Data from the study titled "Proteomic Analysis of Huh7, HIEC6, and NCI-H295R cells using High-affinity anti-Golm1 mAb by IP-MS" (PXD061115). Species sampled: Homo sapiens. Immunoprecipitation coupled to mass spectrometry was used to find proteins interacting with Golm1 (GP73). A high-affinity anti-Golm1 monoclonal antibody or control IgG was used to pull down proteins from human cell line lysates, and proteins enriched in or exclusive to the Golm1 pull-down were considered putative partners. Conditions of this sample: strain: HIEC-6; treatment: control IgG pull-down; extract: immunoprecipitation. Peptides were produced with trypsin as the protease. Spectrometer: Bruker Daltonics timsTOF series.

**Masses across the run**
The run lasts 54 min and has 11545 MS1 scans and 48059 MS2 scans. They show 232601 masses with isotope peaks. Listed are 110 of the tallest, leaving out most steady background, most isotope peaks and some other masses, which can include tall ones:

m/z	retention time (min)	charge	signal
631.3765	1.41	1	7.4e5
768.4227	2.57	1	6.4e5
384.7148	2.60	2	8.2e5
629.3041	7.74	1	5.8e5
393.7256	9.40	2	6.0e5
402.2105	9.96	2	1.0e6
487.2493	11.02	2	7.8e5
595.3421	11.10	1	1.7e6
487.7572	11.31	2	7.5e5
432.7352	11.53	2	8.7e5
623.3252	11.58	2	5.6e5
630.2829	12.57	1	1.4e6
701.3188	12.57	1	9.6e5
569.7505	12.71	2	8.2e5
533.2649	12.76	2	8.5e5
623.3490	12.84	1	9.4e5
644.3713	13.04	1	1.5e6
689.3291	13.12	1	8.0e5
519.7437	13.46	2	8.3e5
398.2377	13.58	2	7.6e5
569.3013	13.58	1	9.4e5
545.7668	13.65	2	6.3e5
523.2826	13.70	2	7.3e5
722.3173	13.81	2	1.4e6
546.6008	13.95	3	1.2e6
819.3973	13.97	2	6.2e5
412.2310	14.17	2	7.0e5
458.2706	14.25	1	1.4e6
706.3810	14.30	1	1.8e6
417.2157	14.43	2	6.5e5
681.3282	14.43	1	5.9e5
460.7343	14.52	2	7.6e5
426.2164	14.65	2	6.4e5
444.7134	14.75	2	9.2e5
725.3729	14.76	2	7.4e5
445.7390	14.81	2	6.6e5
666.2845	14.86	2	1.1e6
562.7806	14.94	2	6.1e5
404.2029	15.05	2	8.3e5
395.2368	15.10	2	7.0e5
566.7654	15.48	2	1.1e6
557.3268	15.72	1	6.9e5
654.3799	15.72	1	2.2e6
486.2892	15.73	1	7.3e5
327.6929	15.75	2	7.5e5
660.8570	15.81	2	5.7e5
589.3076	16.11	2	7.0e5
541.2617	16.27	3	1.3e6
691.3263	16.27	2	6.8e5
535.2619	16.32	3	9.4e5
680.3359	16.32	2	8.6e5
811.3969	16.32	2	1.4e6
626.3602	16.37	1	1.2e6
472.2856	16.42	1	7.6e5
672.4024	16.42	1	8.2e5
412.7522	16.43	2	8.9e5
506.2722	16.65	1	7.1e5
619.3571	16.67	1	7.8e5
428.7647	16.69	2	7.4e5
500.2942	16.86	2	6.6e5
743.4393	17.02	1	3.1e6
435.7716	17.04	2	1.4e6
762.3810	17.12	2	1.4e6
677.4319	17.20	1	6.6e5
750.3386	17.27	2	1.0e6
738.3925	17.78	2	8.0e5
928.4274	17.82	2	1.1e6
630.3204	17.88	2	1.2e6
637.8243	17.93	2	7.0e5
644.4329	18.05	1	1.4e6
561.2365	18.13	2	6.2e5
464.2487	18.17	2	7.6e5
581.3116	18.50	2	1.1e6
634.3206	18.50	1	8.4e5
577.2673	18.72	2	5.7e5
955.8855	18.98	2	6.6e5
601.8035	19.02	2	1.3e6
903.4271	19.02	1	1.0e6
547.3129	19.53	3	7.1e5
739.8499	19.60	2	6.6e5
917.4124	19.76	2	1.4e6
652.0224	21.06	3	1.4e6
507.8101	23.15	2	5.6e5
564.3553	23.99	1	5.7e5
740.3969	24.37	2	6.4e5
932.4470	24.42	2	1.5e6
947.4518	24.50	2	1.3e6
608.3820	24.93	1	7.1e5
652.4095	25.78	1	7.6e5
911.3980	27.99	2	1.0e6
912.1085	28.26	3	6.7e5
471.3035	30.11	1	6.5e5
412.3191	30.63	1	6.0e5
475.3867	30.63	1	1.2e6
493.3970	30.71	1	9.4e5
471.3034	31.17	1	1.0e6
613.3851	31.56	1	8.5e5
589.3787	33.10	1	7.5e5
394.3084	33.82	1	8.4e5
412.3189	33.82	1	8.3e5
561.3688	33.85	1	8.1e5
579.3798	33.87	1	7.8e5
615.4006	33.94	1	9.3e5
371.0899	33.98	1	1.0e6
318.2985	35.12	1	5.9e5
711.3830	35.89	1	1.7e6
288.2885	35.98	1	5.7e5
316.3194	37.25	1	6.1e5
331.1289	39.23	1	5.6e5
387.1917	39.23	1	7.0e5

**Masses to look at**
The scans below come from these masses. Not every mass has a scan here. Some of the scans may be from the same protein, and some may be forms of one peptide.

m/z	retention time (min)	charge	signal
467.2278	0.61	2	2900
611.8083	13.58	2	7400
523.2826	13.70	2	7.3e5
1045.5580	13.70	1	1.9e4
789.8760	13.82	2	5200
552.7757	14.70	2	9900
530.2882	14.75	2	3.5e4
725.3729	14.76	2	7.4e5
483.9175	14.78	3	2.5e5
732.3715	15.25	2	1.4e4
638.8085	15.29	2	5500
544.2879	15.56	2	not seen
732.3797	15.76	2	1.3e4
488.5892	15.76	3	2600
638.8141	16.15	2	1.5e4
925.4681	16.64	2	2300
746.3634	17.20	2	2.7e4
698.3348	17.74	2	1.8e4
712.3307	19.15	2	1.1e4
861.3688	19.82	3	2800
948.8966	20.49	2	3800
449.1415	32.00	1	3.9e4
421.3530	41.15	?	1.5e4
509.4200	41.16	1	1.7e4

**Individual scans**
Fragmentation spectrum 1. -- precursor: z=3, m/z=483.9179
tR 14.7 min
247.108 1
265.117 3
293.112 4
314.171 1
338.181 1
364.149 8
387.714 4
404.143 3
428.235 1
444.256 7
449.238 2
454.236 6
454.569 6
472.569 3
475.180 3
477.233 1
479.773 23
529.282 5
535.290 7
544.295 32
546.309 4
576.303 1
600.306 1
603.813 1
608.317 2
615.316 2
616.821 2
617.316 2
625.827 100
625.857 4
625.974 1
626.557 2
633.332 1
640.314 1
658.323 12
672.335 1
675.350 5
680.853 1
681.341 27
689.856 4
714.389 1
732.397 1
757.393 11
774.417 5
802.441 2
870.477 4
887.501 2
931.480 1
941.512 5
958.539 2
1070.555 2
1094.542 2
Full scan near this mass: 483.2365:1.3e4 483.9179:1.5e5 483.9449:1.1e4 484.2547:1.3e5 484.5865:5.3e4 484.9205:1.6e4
Top candidate: AQYEALVETNRR, probability 0.99
Peak assignments: {"internal YE-CO": 265.117, "internal YE": 293.112, "internal EAL": 314.171, "y5++": 338.181, "internal YEA": 364.149, "y6++": 387.714, "y3-NH3": 428.235, "y7++": 444.256, "b4-NH3": 475.180, "internal YEAL": 477.233, "y8++": 479.773, "y4-NH3": 529.282, "y9-H2O++": 535.290, "y9++": 544.295, "y4": 546.309, "y10-H2O++": 616.821, "y10-NH3++": 617.316, "y10++": 625.827, "b6-H2O": 658.323, "y5": 675.350, "y11-H2O++": 680.853, "y11-NH3++": 681.341, "y11++": 689.856, "y6": 774.417, "y7-NH3": 870.477, "y7": 887.501, "y8-NH3": 941.512, "y8": 958.539, "y9-NH3": 1070.555}

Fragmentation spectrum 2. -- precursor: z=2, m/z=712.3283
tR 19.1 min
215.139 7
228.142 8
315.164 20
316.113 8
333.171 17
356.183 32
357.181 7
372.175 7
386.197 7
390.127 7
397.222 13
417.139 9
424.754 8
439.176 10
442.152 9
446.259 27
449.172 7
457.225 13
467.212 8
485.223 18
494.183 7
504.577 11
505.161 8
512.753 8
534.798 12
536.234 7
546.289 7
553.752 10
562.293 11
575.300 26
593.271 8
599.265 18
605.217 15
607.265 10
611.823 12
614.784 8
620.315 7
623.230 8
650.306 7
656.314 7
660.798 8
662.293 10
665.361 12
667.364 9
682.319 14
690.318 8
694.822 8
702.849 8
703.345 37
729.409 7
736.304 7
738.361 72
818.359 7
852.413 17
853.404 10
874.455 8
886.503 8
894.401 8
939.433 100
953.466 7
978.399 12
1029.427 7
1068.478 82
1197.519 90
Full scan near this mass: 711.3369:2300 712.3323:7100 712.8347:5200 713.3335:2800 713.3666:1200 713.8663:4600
Top candidate: [Acetyl]-ALEESNYELEGK, probability 0.85
Peak assignments: {"y3-H2O": 315.164, "y3": 333.171, "b3": 356.183, "internal LEE": 372.175, "y4": 446.259, "a4": 457.225, "b4-H2O": 467.212, "b4": 485.223, "internal ESNY": 494.183, "y5": 575.300, "y10++": 599.265, "y6": 738.361, "y7": 852.413, "y8": 939.433, "b8": 978.399, "y9": 1068.478, "y10": 1197.519}

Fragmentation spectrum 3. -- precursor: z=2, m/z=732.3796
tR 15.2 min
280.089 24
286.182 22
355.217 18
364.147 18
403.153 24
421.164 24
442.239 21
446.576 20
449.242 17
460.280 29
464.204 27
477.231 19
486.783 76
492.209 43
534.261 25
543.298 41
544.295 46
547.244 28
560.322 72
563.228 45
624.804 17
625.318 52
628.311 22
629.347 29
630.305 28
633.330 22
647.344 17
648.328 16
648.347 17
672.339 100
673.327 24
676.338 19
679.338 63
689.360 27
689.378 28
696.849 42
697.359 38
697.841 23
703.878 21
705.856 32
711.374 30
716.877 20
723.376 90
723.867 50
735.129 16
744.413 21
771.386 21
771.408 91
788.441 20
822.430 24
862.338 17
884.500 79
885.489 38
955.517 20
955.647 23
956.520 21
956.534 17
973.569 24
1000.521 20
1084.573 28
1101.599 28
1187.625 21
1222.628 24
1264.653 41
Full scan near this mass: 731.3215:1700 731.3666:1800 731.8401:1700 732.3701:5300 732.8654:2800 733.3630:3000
Compared with scan 1, this peptide measures about 14.01 Da heavier. Shifted by that mass, divided by the ion's charge: that scan's y4 to 560.322, y5 to 689.360, y6 to 788.441, y8++ to 486.783.
Top candidate: AQYEALVETNR[Methyl]R, probability 0.80 or AQYEALVETNRR[Methyl], probability 0.05
Peak assignments (best match): {"internal YEA": 364.147, "internal YEAL": 477.231, "y8++": 486.783, "b4": 492.209, "y4-NH3": 543.298, "y4": 560.322, "y5-NH3": 672.339, "b6": 676.338, "y5": 689.360, "parent-H2O++": 723.376, "parent-NH3++": 723.867, "y6-NH3": 771.408, "y6": 788.441, "y7-NH3": 884.500, "y8-NH3": 955.517, "y8-NH3 M+1": 956.520, "y9-NH3": 1084.573, "y9": 1101.599, "y10": 1264.653}

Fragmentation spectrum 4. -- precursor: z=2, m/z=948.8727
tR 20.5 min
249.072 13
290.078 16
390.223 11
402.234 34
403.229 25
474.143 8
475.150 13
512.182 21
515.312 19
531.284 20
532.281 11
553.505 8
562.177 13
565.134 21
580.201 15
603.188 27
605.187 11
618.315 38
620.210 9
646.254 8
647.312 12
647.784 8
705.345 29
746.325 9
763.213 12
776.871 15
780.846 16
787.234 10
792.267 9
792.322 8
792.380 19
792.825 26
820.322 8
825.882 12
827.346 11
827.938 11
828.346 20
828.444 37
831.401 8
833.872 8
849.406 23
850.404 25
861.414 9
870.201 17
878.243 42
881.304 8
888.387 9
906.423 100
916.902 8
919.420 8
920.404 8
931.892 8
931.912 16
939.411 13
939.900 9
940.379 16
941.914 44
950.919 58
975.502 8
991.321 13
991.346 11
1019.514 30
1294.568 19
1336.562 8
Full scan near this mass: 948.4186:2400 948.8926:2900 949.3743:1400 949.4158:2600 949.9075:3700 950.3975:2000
Top candidate: C[Pyro-carbamidomethyl]VAC[Carbamidomethyl]EC[Carbamidomethyl]DLGGSSSGAEVR, probability 0.70
Peak assignments: {"y3": 403.229, "b4": 474.143, "y5": 531.284, "internal C[Carbamidomethyl]EC[Carbamidomethyl]D": 565.134, "b5": 603.188, "y6": 618.315, "y13++": 647.784, "y7": 705.345, "b6": 763.213, "y15++": 792.322, "y8": 792.380, "y9-H2O": 831.401, "y9": 849.406, "y9 M+1": 850.404, "b7": 878.243, "y10": 906.423, "b8": 991.321, "y11": 1019.514, "y13": 1294.568}

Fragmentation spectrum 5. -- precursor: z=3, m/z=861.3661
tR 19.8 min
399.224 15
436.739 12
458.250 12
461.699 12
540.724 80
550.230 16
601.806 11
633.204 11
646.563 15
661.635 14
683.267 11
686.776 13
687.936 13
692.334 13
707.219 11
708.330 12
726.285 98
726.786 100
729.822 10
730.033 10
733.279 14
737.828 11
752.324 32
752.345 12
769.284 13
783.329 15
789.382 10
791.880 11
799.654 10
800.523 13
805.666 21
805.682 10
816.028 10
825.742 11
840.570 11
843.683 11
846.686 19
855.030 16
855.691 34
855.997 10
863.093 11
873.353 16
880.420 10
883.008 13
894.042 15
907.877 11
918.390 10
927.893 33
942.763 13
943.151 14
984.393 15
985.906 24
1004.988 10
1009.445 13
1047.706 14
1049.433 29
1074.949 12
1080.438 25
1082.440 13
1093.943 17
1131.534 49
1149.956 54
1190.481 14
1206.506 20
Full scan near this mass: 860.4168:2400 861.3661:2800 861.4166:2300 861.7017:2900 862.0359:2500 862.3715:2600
Top candidate: GLLDSEDC[Carbamidomethyl]KLPC[Carbamidomethyl]NPC[Carbamidomethyl]ATTN[Deamidated]AC[Carbamidomethyl]GK, probability 0.85
Peak assignments: {"b4": 399.224, "y10++": 540.724, "y5": 550.230, "y13++": 726.285, "y13++ M+1": 726.786, "y7": 752.324, "parent-NH3+++": 855.691, "y16-NH3++": 918.390, "y17++": 984.393, "y10": 1080.438, "b10": 1131.534, "y20++": 1149.956, "y21++": 1206.506}

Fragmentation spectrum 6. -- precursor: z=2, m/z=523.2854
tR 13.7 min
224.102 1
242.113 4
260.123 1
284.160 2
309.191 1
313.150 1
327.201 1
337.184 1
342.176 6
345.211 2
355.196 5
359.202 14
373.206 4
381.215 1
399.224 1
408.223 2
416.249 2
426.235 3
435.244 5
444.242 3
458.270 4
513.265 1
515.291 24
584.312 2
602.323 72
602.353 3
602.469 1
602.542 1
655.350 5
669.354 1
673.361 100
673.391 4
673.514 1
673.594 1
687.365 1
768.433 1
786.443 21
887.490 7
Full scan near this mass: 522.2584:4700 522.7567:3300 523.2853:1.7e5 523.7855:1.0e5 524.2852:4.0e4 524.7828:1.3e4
Top candidate: ASTLASGVPSR, probability 0.99
Peak assignments: {"b3-H2O": 242.113, "b3": 260.123, "internal VPS": 284.160, "y7++": 337.184, "y3-NH3": 342.176, "a4": 345.211, "b4-H2O": 355.196, "y3": 359.202, "b4": 373.206, "a5": 416.249, "b5-H2O": 426.235, "y9-H2O++": 435.244, "b5": 444.242, "y4": 458.270, "b6-H2O": 513.265, "y5": 515.291, "y6-H2O": 584.312, "y6": 602.323, "y7-H2O": 655.350, "b8-H2O": 669.354, "y7": 673.361, "b8": 687.365, "y8-H2O": 768.433, "y8": 786.443, "y9": 887.490}

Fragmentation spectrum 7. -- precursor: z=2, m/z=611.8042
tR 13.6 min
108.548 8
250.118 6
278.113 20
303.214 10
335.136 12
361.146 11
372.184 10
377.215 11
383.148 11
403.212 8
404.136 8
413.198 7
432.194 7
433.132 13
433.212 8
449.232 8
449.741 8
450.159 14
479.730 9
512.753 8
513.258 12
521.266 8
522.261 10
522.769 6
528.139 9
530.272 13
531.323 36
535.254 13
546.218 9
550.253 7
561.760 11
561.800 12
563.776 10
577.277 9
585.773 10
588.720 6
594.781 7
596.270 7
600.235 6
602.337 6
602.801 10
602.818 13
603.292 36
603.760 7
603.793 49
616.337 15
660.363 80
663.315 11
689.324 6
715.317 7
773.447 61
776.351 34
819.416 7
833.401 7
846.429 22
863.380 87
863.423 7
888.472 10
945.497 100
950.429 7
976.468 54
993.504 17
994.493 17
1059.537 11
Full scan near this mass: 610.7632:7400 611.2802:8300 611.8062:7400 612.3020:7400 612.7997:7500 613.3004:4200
Top candidate: no reliable match

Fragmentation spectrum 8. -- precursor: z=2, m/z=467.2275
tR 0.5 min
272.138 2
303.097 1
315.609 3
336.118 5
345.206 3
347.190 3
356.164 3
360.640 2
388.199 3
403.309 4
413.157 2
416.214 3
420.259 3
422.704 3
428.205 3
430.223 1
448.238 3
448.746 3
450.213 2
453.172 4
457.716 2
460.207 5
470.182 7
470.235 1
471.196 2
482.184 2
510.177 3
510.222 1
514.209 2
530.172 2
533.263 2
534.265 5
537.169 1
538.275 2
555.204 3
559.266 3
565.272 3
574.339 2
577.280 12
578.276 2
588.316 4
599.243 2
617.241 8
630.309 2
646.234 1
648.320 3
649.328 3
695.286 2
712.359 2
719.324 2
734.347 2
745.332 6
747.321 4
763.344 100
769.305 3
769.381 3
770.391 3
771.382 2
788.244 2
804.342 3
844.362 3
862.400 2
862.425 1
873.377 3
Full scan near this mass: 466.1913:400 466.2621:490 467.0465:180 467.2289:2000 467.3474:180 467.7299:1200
Top candidate: AVDAETAEK, probability 0.99
Peak assignments: {"y3": 347.190, "y8-H2O++": 422.704, "y4-H2O": 430.223, "y4": 448.238, "y5-H2O": 559.266, "y5": 577.280, "y6-H2O": 630.309, "y6": 648.320, "y7-H2O": 745.332, "y7": 763.344}

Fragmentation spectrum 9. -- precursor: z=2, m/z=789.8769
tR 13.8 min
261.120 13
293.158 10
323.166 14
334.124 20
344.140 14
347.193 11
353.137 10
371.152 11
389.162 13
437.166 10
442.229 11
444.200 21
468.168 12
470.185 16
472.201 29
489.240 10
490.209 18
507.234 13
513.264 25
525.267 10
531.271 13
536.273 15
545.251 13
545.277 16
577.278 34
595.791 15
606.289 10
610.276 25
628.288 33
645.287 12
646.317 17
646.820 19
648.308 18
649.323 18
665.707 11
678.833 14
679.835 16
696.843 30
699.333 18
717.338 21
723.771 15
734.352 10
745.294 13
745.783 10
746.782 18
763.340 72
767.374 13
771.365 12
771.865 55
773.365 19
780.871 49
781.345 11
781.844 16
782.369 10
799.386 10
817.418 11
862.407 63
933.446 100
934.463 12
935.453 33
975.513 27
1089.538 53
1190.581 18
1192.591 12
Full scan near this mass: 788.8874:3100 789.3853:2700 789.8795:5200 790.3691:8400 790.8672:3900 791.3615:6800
Relative to scan 8, this peptide measures about 645.30 Da heavier. Shared peaks include that scan's y3, y5, y6 and y7.
Top candidate: GETTTK[Formyl]AVDAETAEK, probability 0.90
Peak assignments: {"y3": 347.193, "b4-H2O": 371.152, "b4": 389.162, "internal K[Formyl]AVD": 442.229, "b5-H2O": 472.201, "b5": 490.209, "y10-H2O++": 536.273, "y10++": 545.277, "y5": 577.278, "y11++": 595.791, "b6-H2O": 628.288, "y12++": 646.317, "y12++ M+1": 646.820, "y6": 648.308, "y13++": 696.843, "b7-H2O": 699.333, "b7": 717.338, "y7": 763.340, "parent-H2O++": 780.871, "b8-NH3": 799.386, "y8": 862.407, "y9": 933.446, "y10": 1089.538, "y11": 1190.581}

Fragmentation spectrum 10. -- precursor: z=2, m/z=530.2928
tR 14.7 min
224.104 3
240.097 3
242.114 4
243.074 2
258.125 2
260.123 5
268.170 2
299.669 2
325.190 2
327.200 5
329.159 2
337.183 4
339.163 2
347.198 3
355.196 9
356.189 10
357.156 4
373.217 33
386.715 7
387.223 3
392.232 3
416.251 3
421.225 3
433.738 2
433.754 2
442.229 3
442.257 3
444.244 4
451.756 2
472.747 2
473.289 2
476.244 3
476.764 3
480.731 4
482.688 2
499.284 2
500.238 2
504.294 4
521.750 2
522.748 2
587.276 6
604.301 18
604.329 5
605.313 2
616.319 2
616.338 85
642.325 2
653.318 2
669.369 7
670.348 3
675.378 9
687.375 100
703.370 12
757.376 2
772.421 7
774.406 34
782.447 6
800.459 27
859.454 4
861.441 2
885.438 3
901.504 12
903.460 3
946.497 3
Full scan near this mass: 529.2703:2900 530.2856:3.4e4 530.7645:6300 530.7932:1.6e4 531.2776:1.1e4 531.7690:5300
Top candidate: ASTLASGVPSR[Methyl], probability 0.40
Peak assignments: {"b3-H2O": 242.114, "b3": 260.123, "y6-H2O++": 299.669, "b4-H2O": 355.196, "y3-NH3": 356.189, "y3": 373.217, "a5": 416.251, "b5": 444.244, "y6": 616.338, "y7-NH3": 670.348, "y8-H2O": 782.447, "y8": 800.459, "y9": 901.504}

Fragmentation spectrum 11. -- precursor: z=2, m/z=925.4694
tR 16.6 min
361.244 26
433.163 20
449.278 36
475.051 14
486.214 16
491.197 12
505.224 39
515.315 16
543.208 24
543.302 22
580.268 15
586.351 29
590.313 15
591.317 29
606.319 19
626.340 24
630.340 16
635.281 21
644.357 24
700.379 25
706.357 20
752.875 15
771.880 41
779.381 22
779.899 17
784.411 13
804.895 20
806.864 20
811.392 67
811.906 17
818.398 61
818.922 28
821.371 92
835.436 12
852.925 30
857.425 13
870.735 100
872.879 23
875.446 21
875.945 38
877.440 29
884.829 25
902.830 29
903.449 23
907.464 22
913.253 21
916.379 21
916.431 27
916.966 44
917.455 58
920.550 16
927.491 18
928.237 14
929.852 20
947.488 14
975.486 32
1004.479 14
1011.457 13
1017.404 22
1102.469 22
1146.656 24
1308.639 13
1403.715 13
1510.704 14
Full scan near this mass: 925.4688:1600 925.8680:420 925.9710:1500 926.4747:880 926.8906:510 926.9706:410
Top candidate: TLKGE[Methyl]TTTEAVDAATAEK, probability 0.30 or TLK[Methyl]GETTTEAVDAATAEK, probability 0.05
Peak assignments (best match): {"a5": 515.315, "b5": 543.302, "y6": 590.313, "b6-H2O": 626.340, "b6": 644.357, "b16-NH3++": 779.381, "y16++": 818.398, "y9-H2O": 857.425, "y9": 875.446, "parent-NH3++": 916.966, "b9": 975.486, "y10": 1004.479}

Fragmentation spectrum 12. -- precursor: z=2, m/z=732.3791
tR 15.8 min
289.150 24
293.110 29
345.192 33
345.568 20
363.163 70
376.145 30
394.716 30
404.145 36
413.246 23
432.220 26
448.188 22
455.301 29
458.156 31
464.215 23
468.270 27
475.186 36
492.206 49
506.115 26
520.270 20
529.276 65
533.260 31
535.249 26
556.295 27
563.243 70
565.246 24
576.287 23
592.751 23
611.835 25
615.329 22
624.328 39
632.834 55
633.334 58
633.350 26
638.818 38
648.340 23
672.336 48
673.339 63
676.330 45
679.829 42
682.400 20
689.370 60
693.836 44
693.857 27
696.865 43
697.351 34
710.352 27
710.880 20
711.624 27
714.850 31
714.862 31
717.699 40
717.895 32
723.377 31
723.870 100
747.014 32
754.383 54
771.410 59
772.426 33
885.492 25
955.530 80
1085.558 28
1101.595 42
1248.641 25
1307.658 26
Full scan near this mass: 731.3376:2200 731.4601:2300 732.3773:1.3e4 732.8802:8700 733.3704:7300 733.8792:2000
Against scan 1, this peptide measures about 14.01 Da heavier. Moved by the same mass, divided by the ion's charge: scan 1's y5 to 689.370, y6++ to 394.716, y10++ to 632.834, y11++ to 696.865.
Top candidate: AQYEALVE[Methyl]TNRR, probability 0.75 or AQYEALVETNR[Methyl]R, probability 0.10
Peak assignments (best match): {"b3": 363.163, "y6++": 394.716, "a4": 464.215, "b4-NH3": 475.186, "b4": 492.206, "y4-NH3": 529.276, "a5": 535.249, "b5": 563.243, "y10-NH3++": 624.328, "y10++": 632.834, "y10++ M+1": 633.334, "y5-NH3": 672.336, "b6": 676.330, "y5": 689.370, "y11++": 696.865, "parent-H2O++": 723.377, "parent-NH3++": 723.870, "y6-NH3": 771.410, "y8-NH3": 955.530, "y9": 1101.595}

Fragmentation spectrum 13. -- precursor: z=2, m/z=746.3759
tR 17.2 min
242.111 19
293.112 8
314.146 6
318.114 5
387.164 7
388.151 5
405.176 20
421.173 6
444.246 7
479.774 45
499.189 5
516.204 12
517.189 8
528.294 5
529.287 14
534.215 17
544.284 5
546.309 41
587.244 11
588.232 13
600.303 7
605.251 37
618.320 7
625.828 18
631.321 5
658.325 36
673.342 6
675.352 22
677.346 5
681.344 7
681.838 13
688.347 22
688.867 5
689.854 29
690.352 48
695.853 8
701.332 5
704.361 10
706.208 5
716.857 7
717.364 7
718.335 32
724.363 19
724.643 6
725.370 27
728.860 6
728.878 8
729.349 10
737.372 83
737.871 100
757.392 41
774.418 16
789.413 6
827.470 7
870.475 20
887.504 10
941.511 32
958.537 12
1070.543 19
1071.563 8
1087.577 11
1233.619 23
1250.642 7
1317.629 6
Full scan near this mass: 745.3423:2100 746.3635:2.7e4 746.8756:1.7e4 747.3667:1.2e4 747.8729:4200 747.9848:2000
Compared with scan 1, this peptide measures about 42.01 Da heavier. Recurring here: scan 1's y6, y7, y7++, y8, y8++, y9++, y10++ and y11++.
Top candidate: [Acetyl]-AQYEALVETNRR, probability 0.85
Peak assignments: {"b2": 242.111, "internal YE": 293.112, "b3-H2O": 387.164, "b3-NH3": 388.151, "b3": 405.176, "y7++": 444.246, "y8++": 479.774, "b4-H2O": 516.204, "b4-NH3": 517.189, "y4-H2O": 528.294, "y4-NH3": 529.287, "b4": 534.215, "y9++": 544.284, "y4": 546.309, "b5-H2O": 587.244, "b5-NH3": 588.232, "b5": 605.251, "y10++": 625.828, "y5-NH3": 658.325, "y5": 675.352, "y11-NH3++": 681.344, "y11++": 689.854, "y11++ M+1": 690.352, "b6": 718.335, "parent-H2O++": 737.372, "parent-NH3++": 737.871, "y6-NH3": 757.392, "y6": 774.418, "y7-NH3": 870.475, "y7": 887.504, "y8-NH3": 941.511, "y8": 958.537, "y9-NH3": 1070.543, "y9": 1087.577, "y10-NH3": 1233.619, "y10": 1250.642, "b11": 1317.629}

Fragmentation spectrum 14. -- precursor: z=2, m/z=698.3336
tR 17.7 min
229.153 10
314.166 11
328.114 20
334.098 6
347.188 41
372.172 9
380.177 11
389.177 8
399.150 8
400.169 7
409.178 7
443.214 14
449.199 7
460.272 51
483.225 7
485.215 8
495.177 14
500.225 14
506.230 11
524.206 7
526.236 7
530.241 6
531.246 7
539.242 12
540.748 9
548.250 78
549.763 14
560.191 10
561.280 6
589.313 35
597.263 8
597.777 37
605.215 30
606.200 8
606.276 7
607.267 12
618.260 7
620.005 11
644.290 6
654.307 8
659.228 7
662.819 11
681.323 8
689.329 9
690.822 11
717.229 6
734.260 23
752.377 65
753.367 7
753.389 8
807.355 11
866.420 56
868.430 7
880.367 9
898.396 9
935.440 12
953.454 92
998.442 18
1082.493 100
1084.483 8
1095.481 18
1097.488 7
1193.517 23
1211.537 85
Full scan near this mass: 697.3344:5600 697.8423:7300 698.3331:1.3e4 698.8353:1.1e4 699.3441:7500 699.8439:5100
Top candidate: ALEESNYELE[Methyl]GK, probability 0.85
Peak assignments: {"b3": 314.166, "y3": 347.188, "internal LEE": 372.172, "b4": 443.214, "y4": 460.272, "b5": 530.241, "y5": 589.313, "y10-H2O++": 597.263, "y10++": 606.276, "b6": 644.290, "y11-NH3++": 654.307, "y11++": 662.819, "parent-H2O++": 689.329, "y6": 752.377, "b7": 807.355, "y7": 866.420, "y8-H2O": 935.440, "y8": 953.454, "y9": 1082.493, "y10-H2O": 1193.517, "y10": 1211.537}

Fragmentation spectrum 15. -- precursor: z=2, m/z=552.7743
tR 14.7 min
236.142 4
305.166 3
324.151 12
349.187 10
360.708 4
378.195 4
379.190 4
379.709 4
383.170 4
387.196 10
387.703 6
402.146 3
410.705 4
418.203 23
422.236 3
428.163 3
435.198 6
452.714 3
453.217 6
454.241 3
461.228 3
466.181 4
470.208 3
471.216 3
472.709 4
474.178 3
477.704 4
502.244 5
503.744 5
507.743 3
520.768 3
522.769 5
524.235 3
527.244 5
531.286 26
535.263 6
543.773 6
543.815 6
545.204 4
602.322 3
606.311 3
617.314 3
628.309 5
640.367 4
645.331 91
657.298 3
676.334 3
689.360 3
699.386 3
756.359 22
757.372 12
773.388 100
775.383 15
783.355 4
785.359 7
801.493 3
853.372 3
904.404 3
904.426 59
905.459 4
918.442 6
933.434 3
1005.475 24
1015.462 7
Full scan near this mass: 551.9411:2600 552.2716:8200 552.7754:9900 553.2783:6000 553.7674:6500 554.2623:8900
Top candidate: unknown

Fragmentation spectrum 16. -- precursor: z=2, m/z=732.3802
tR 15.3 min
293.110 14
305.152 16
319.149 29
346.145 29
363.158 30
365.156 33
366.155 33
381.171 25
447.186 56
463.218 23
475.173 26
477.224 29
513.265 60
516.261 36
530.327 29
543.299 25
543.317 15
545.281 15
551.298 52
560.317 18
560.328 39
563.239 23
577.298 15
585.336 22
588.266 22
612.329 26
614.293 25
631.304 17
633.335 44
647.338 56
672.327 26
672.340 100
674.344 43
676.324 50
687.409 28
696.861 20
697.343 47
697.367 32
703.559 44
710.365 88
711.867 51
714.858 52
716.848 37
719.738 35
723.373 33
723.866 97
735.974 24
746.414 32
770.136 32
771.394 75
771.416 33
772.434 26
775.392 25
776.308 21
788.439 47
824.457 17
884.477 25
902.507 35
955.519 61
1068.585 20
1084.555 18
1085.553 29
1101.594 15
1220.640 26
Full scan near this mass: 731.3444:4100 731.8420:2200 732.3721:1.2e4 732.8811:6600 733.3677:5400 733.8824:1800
Compared with scan 1, this peptide measures about 14.01 Da heavier. Shifted by that mass, divided by the ion's charge: that scan's y4 to 560.328, y6 to 788.439, y9++ to 551.298, y11++ to 696.861.
Top candidate: AQYEALVETNR[Methyl]R, probability 0.75 or AQYEALVETNRR[Methyl], probability 0.05
Peak assignments (best match): {"b3": 363.158, "b4-NH3": 475.173, "y4-NH3": 543.299, "y9++": 551.298, "y4": 560.328, "b5": 563.239, "y5-NH3": 672.340, "b6": 676.324, "y11++": 696.861, "y11++ M+1": 697.367, "parent-H2O++": 723.373, "parent-NH3++": 723.866, "y6-NH3": 771.416, "b7": 775.392, "y6": 788.439, "y7-NH3": 884.477, "y8-NH3": 955.519, "y9-NH3": 1084.555, "y9": 1101.594}

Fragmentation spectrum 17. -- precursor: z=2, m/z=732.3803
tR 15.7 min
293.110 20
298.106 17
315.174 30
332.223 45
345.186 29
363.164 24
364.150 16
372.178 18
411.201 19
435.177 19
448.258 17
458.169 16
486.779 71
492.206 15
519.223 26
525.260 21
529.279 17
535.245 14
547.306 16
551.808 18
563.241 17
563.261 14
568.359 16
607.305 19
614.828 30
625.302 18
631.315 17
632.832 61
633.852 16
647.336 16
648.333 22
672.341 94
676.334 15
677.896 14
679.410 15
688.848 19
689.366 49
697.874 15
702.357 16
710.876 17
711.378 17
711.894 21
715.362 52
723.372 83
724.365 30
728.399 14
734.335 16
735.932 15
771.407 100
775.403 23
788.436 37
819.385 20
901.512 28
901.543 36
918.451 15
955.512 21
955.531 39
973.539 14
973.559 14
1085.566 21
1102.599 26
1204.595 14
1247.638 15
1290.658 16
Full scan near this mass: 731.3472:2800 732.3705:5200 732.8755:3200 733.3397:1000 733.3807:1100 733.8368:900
Relative to scan 1, this peptide measures about 14.01 Da heavier. Moved by the same mass, divided by the ion's charge: scan 1's y5 to 689.366, y6 to 788.436, y7 to 901.512, y8++ to 486.779, y10++ to 632.832.
Top candidate: AQYEALVE[Methyl]TNRR, probability 0.90
Peak assignments: {"internal YE": 293.110, "b3": 363.164, "internal YEA": 364.150, "y8++": 486.779, "b4": 492.206, "y4-NH3": 529.279, "a5": 535.245, "b5": 563.241, "y10++": 632.832, "a6": 648.333, "y5-NH3": 672.341, "b6": 676.334, "y5": 689.366, "parent-H2O++": 723.372, "y6-NH3": 771.407, "b7": 775.403, "y6": 788.436, "y7": 901.512, "b8": 918.451, "y8-NH3": 955.531, "y10-NH3": 1247.638}

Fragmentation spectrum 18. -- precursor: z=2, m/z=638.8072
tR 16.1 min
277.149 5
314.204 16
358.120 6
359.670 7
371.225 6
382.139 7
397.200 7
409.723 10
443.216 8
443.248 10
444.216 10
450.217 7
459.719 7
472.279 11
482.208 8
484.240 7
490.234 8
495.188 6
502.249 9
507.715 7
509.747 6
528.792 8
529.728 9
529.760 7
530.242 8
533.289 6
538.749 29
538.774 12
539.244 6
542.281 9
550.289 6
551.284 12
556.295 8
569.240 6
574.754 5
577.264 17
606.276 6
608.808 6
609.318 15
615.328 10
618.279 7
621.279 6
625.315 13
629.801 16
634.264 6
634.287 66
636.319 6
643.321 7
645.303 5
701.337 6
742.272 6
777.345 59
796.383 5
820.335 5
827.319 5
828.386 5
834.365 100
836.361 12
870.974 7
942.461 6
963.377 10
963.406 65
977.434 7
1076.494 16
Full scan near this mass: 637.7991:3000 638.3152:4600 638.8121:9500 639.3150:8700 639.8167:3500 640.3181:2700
Top candidate: SLLEGE[Methyl]GSSGGGGR, probability 0.90
Peak assignments: {"b3": 314.204, "b4": 443.248, "y11++": 482.208, "y6": 490.234, "y12-NH3++": 530.242, "y12++": 538.749, "y7": 577.264, "a6": 615.328, "b6-H2O": 625.315, "parent-H2O++": 629.801, "y8": 634.287, "b6": 643.321, "y9": 777.345, "y10": 834.365, "y11": 963.406, "y12": 1076.494}

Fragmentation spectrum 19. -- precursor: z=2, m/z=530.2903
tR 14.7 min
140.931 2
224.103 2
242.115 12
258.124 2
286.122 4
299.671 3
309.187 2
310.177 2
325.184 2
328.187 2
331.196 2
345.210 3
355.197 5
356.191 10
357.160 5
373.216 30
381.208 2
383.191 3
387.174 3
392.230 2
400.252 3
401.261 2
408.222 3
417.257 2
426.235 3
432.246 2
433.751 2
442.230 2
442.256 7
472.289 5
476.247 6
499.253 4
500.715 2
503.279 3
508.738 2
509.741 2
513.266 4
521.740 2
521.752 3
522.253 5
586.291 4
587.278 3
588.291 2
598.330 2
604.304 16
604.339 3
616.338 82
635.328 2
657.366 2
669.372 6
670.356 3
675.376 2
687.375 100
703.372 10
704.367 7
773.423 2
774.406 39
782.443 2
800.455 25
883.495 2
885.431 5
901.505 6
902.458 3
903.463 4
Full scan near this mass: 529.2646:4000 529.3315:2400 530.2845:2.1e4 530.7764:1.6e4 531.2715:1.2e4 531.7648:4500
Relative to scan 6, this peptide measures about 14.01 Da heavier. The peaks in common include scan 6's b8. Moved by the same mass: scan 6's y3 to 373.216, y4 to 472.289, y6 to 616.338, y8 to 800.455, y9 to 901.505.
Top candidate: ASTLASGVPSR[Methyl], probability 0.85
Peak assignments: {"b3-H2O": 242.115, "y6-H2O++": 299.671, "b4-H2O": 355.197, "y3-NH3": 356.191, "y3": 373.216, "b5-H2O": 426.235, "y9-H2O++": 442.256, "y4": 472.289, "b6-H2O": 513.266, "b7": 588.291, "y6-H2O": 598.330, "y6": 616.338, "y7-H2O": 669.372, "y7-NH3": 670.356, "b8": 687.375, "y8-H2O": 782.443, "y8": 800.455, "y9-H2O": 883.495, "y9": 901.505}

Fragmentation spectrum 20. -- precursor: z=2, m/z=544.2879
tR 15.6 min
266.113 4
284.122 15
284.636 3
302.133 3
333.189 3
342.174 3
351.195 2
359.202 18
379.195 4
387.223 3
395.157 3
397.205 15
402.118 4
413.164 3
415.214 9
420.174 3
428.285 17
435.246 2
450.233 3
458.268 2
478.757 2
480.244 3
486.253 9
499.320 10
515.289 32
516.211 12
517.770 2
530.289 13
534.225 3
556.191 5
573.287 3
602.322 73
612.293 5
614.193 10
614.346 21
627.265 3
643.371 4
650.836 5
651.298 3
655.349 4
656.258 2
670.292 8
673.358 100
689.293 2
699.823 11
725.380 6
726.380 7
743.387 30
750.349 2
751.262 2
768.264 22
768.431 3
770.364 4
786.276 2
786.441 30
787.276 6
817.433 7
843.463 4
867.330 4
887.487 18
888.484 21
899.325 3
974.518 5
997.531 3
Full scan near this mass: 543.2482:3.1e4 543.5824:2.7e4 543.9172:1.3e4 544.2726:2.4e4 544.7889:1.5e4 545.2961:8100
Compared with scan 6, the neutral mass is about 42.01 Da heavier. Shared peaks include that scan's y3, y4, y5, y6, y7, y8 and y9. Moved by the same mass: that scan's b3 to 302.133, b4 to 415.214, b5 to 486.253.
Top candidate: [Acetyl]-ASTLASGVPSR, probability 0.85
Peak assignments: {"b3-H2O": 284.122, "b3": 302.133, "y3-NH3": 342.174, "y3": 359.202, "a4": 387.223, "b4-H2O": 397.205, "b4": 415.214, "y9-H2O++": 435.246, "y4": 458.268, "y10-H2O++": 478.757, "b5": 486.253, "y5": 515.289, "b6": 573.287, "y6": 602.322, "b7-H2O": 612.293, "y7-H2O": 655.349, "y7": 673.358, "y8-H2O": 768.431, "y8": 786.441, "y9": 887.487, "y10": 974.518}

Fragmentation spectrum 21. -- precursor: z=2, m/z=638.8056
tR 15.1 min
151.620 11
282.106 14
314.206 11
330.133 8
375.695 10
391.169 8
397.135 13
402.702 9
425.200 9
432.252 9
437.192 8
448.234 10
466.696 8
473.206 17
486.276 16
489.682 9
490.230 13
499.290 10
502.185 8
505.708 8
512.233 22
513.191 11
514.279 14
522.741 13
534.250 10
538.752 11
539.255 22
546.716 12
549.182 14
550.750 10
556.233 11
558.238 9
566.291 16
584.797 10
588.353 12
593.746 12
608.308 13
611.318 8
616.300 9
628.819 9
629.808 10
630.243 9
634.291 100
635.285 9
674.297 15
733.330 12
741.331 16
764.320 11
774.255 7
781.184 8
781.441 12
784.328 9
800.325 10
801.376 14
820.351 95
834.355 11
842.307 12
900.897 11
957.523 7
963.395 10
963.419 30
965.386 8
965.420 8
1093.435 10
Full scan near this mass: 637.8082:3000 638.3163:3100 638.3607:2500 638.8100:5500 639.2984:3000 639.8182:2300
Top candidate: SLLE[Methyl]GEGSSGGGGR, probability 0.40
Peak assignments: {"b3": 314.206, "y6-NH3": 473.206, "y6": 490.230, "b5": 514.279, "y12++": 538.752, "parent-H2O++": 629.808, "y8": 634.291, "y10": 820.351, "y11": 963.419}

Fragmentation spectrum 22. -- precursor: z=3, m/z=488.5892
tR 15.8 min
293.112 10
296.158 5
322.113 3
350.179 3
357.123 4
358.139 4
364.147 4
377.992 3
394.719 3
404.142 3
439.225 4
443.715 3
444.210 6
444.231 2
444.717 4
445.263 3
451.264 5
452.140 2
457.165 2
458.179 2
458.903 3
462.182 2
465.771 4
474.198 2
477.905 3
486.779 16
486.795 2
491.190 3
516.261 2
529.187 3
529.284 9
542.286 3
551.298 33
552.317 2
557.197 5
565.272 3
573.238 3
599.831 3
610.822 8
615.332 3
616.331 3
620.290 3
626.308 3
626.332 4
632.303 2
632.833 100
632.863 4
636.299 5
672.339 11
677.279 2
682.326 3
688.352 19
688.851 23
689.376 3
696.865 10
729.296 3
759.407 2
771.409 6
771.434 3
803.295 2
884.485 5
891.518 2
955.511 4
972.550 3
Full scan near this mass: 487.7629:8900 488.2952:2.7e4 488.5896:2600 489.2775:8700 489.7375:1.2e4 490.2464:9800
The same neutral mass as scan 17, in a different charge state and at about the same time. Recurring here: scan 17's y5, y8++ and y10++.
Top candidate: AQYEALVE[Methyl]TNRR, probability 0.85
Peak assignments: {"internal YE": 293.112, "internal YEA": 364.147, "y6++": 394.719, "y3": 445.263, "y7++": 451.264, "b4-H2O": 474.198, "y8++": 486.779, "y4-NH3": 529.284, "y9++": 551.298, "y10++": 632.833, "y5-NH3": 672.339, "y11-NH3++": 688.352, "y11-NH3++ M+1": 688.851, "y5": 689.376, "y11++": 696.865, "y6-NH3": 771.409, "y7-NH3": 884.485, "y8": 972.550}

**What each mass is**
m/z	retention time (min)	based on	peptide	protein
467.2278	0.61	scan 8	AVDAETAEK	spg of Streptococcus sp., a contaminant
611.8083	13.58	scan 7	unknown	-
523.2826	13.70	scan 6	ASTLASGVPSR	-
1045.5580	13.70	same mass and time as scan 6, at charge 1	ASTLASGVPSR	-
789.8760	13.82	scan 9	GETTTK[Formyl]AVDAETAEK	spg of Streptococcus sp., a contaminant
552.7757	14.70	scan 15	unknown	-
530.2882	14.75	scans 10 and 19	ASTLASGVPSR[Methyl]	-
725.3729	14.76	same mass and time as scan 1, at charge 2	AQYEALVETNRR	-
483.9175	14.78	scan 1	AQYEALVETNRR	-
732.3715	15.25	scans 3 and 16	AQYEALVETNR[Methyl]R (site uncertain)	-
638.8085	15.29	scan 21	SLLE[Methyl]GEGSSGGGGR (only a guess)	KRT10 (or a close relative), a contaminant, if the peptide is right
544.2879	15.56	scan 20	[Acetyl]-ASTLASGVPSR	-
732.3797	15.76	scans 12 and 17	AQYEALVE[Methyl]TNRR	-
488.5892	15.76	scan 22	AQYEALVE[Methyl]TNRR	-
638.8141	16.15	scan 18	SLLEGE[Methyl]GSSGGGGR	KRT10 (or a close relative), a contaminant
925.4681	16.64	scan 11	TLKGE[Methyl]TTTEAVDAATAEK (only a guess)	spg of Streptococcus sp., a contaminant, if the peptide is right
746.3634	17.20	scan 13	[Acetyl]-AQYEALVETNRR	-
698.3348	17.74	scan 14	ALEESNYELE[Methyl]GK	KRT10 (or a close relative), a contaminant
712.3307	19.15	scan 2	[Acetyl]-ALEESNYELEGK	KRT10 (or a close relative), a contaminant
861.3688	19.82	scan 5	GLLDSEDC[Carbamidomethyl]KLPC[Carbamidomethyl]NPC[Carbamidomethyl]ATTN[Deamidated]AC[Carbamidomethyl]GK	-
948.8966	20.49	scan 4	C[Pyro-carbamidomethyl]VAC[Carbamidomethyl]EC[Carbamidomethyl]DLGGSSSGAEVR (uncertain)	LMO7, if the peptide is right
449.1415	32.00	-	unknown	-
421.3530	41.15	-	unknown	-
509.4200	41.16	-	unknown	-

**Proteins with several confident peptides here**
- Scans 2, 14 and 18: 2 peptides of Keratin, type I cytoskeletal 10 (KRT10, P13645), a common contaminant. These scans cover residues 166-177 and 451-464 of its 584 residues. Scan 21 may belong here too.
- Scans 8 and 9: 2 peptides of Immunoglobulin G-binding protein G (spg, P06654, Streptococcus sp.), a common contaminant. These scans cover residues 310-324 of its 448 residues. Scan 11 may belong here too.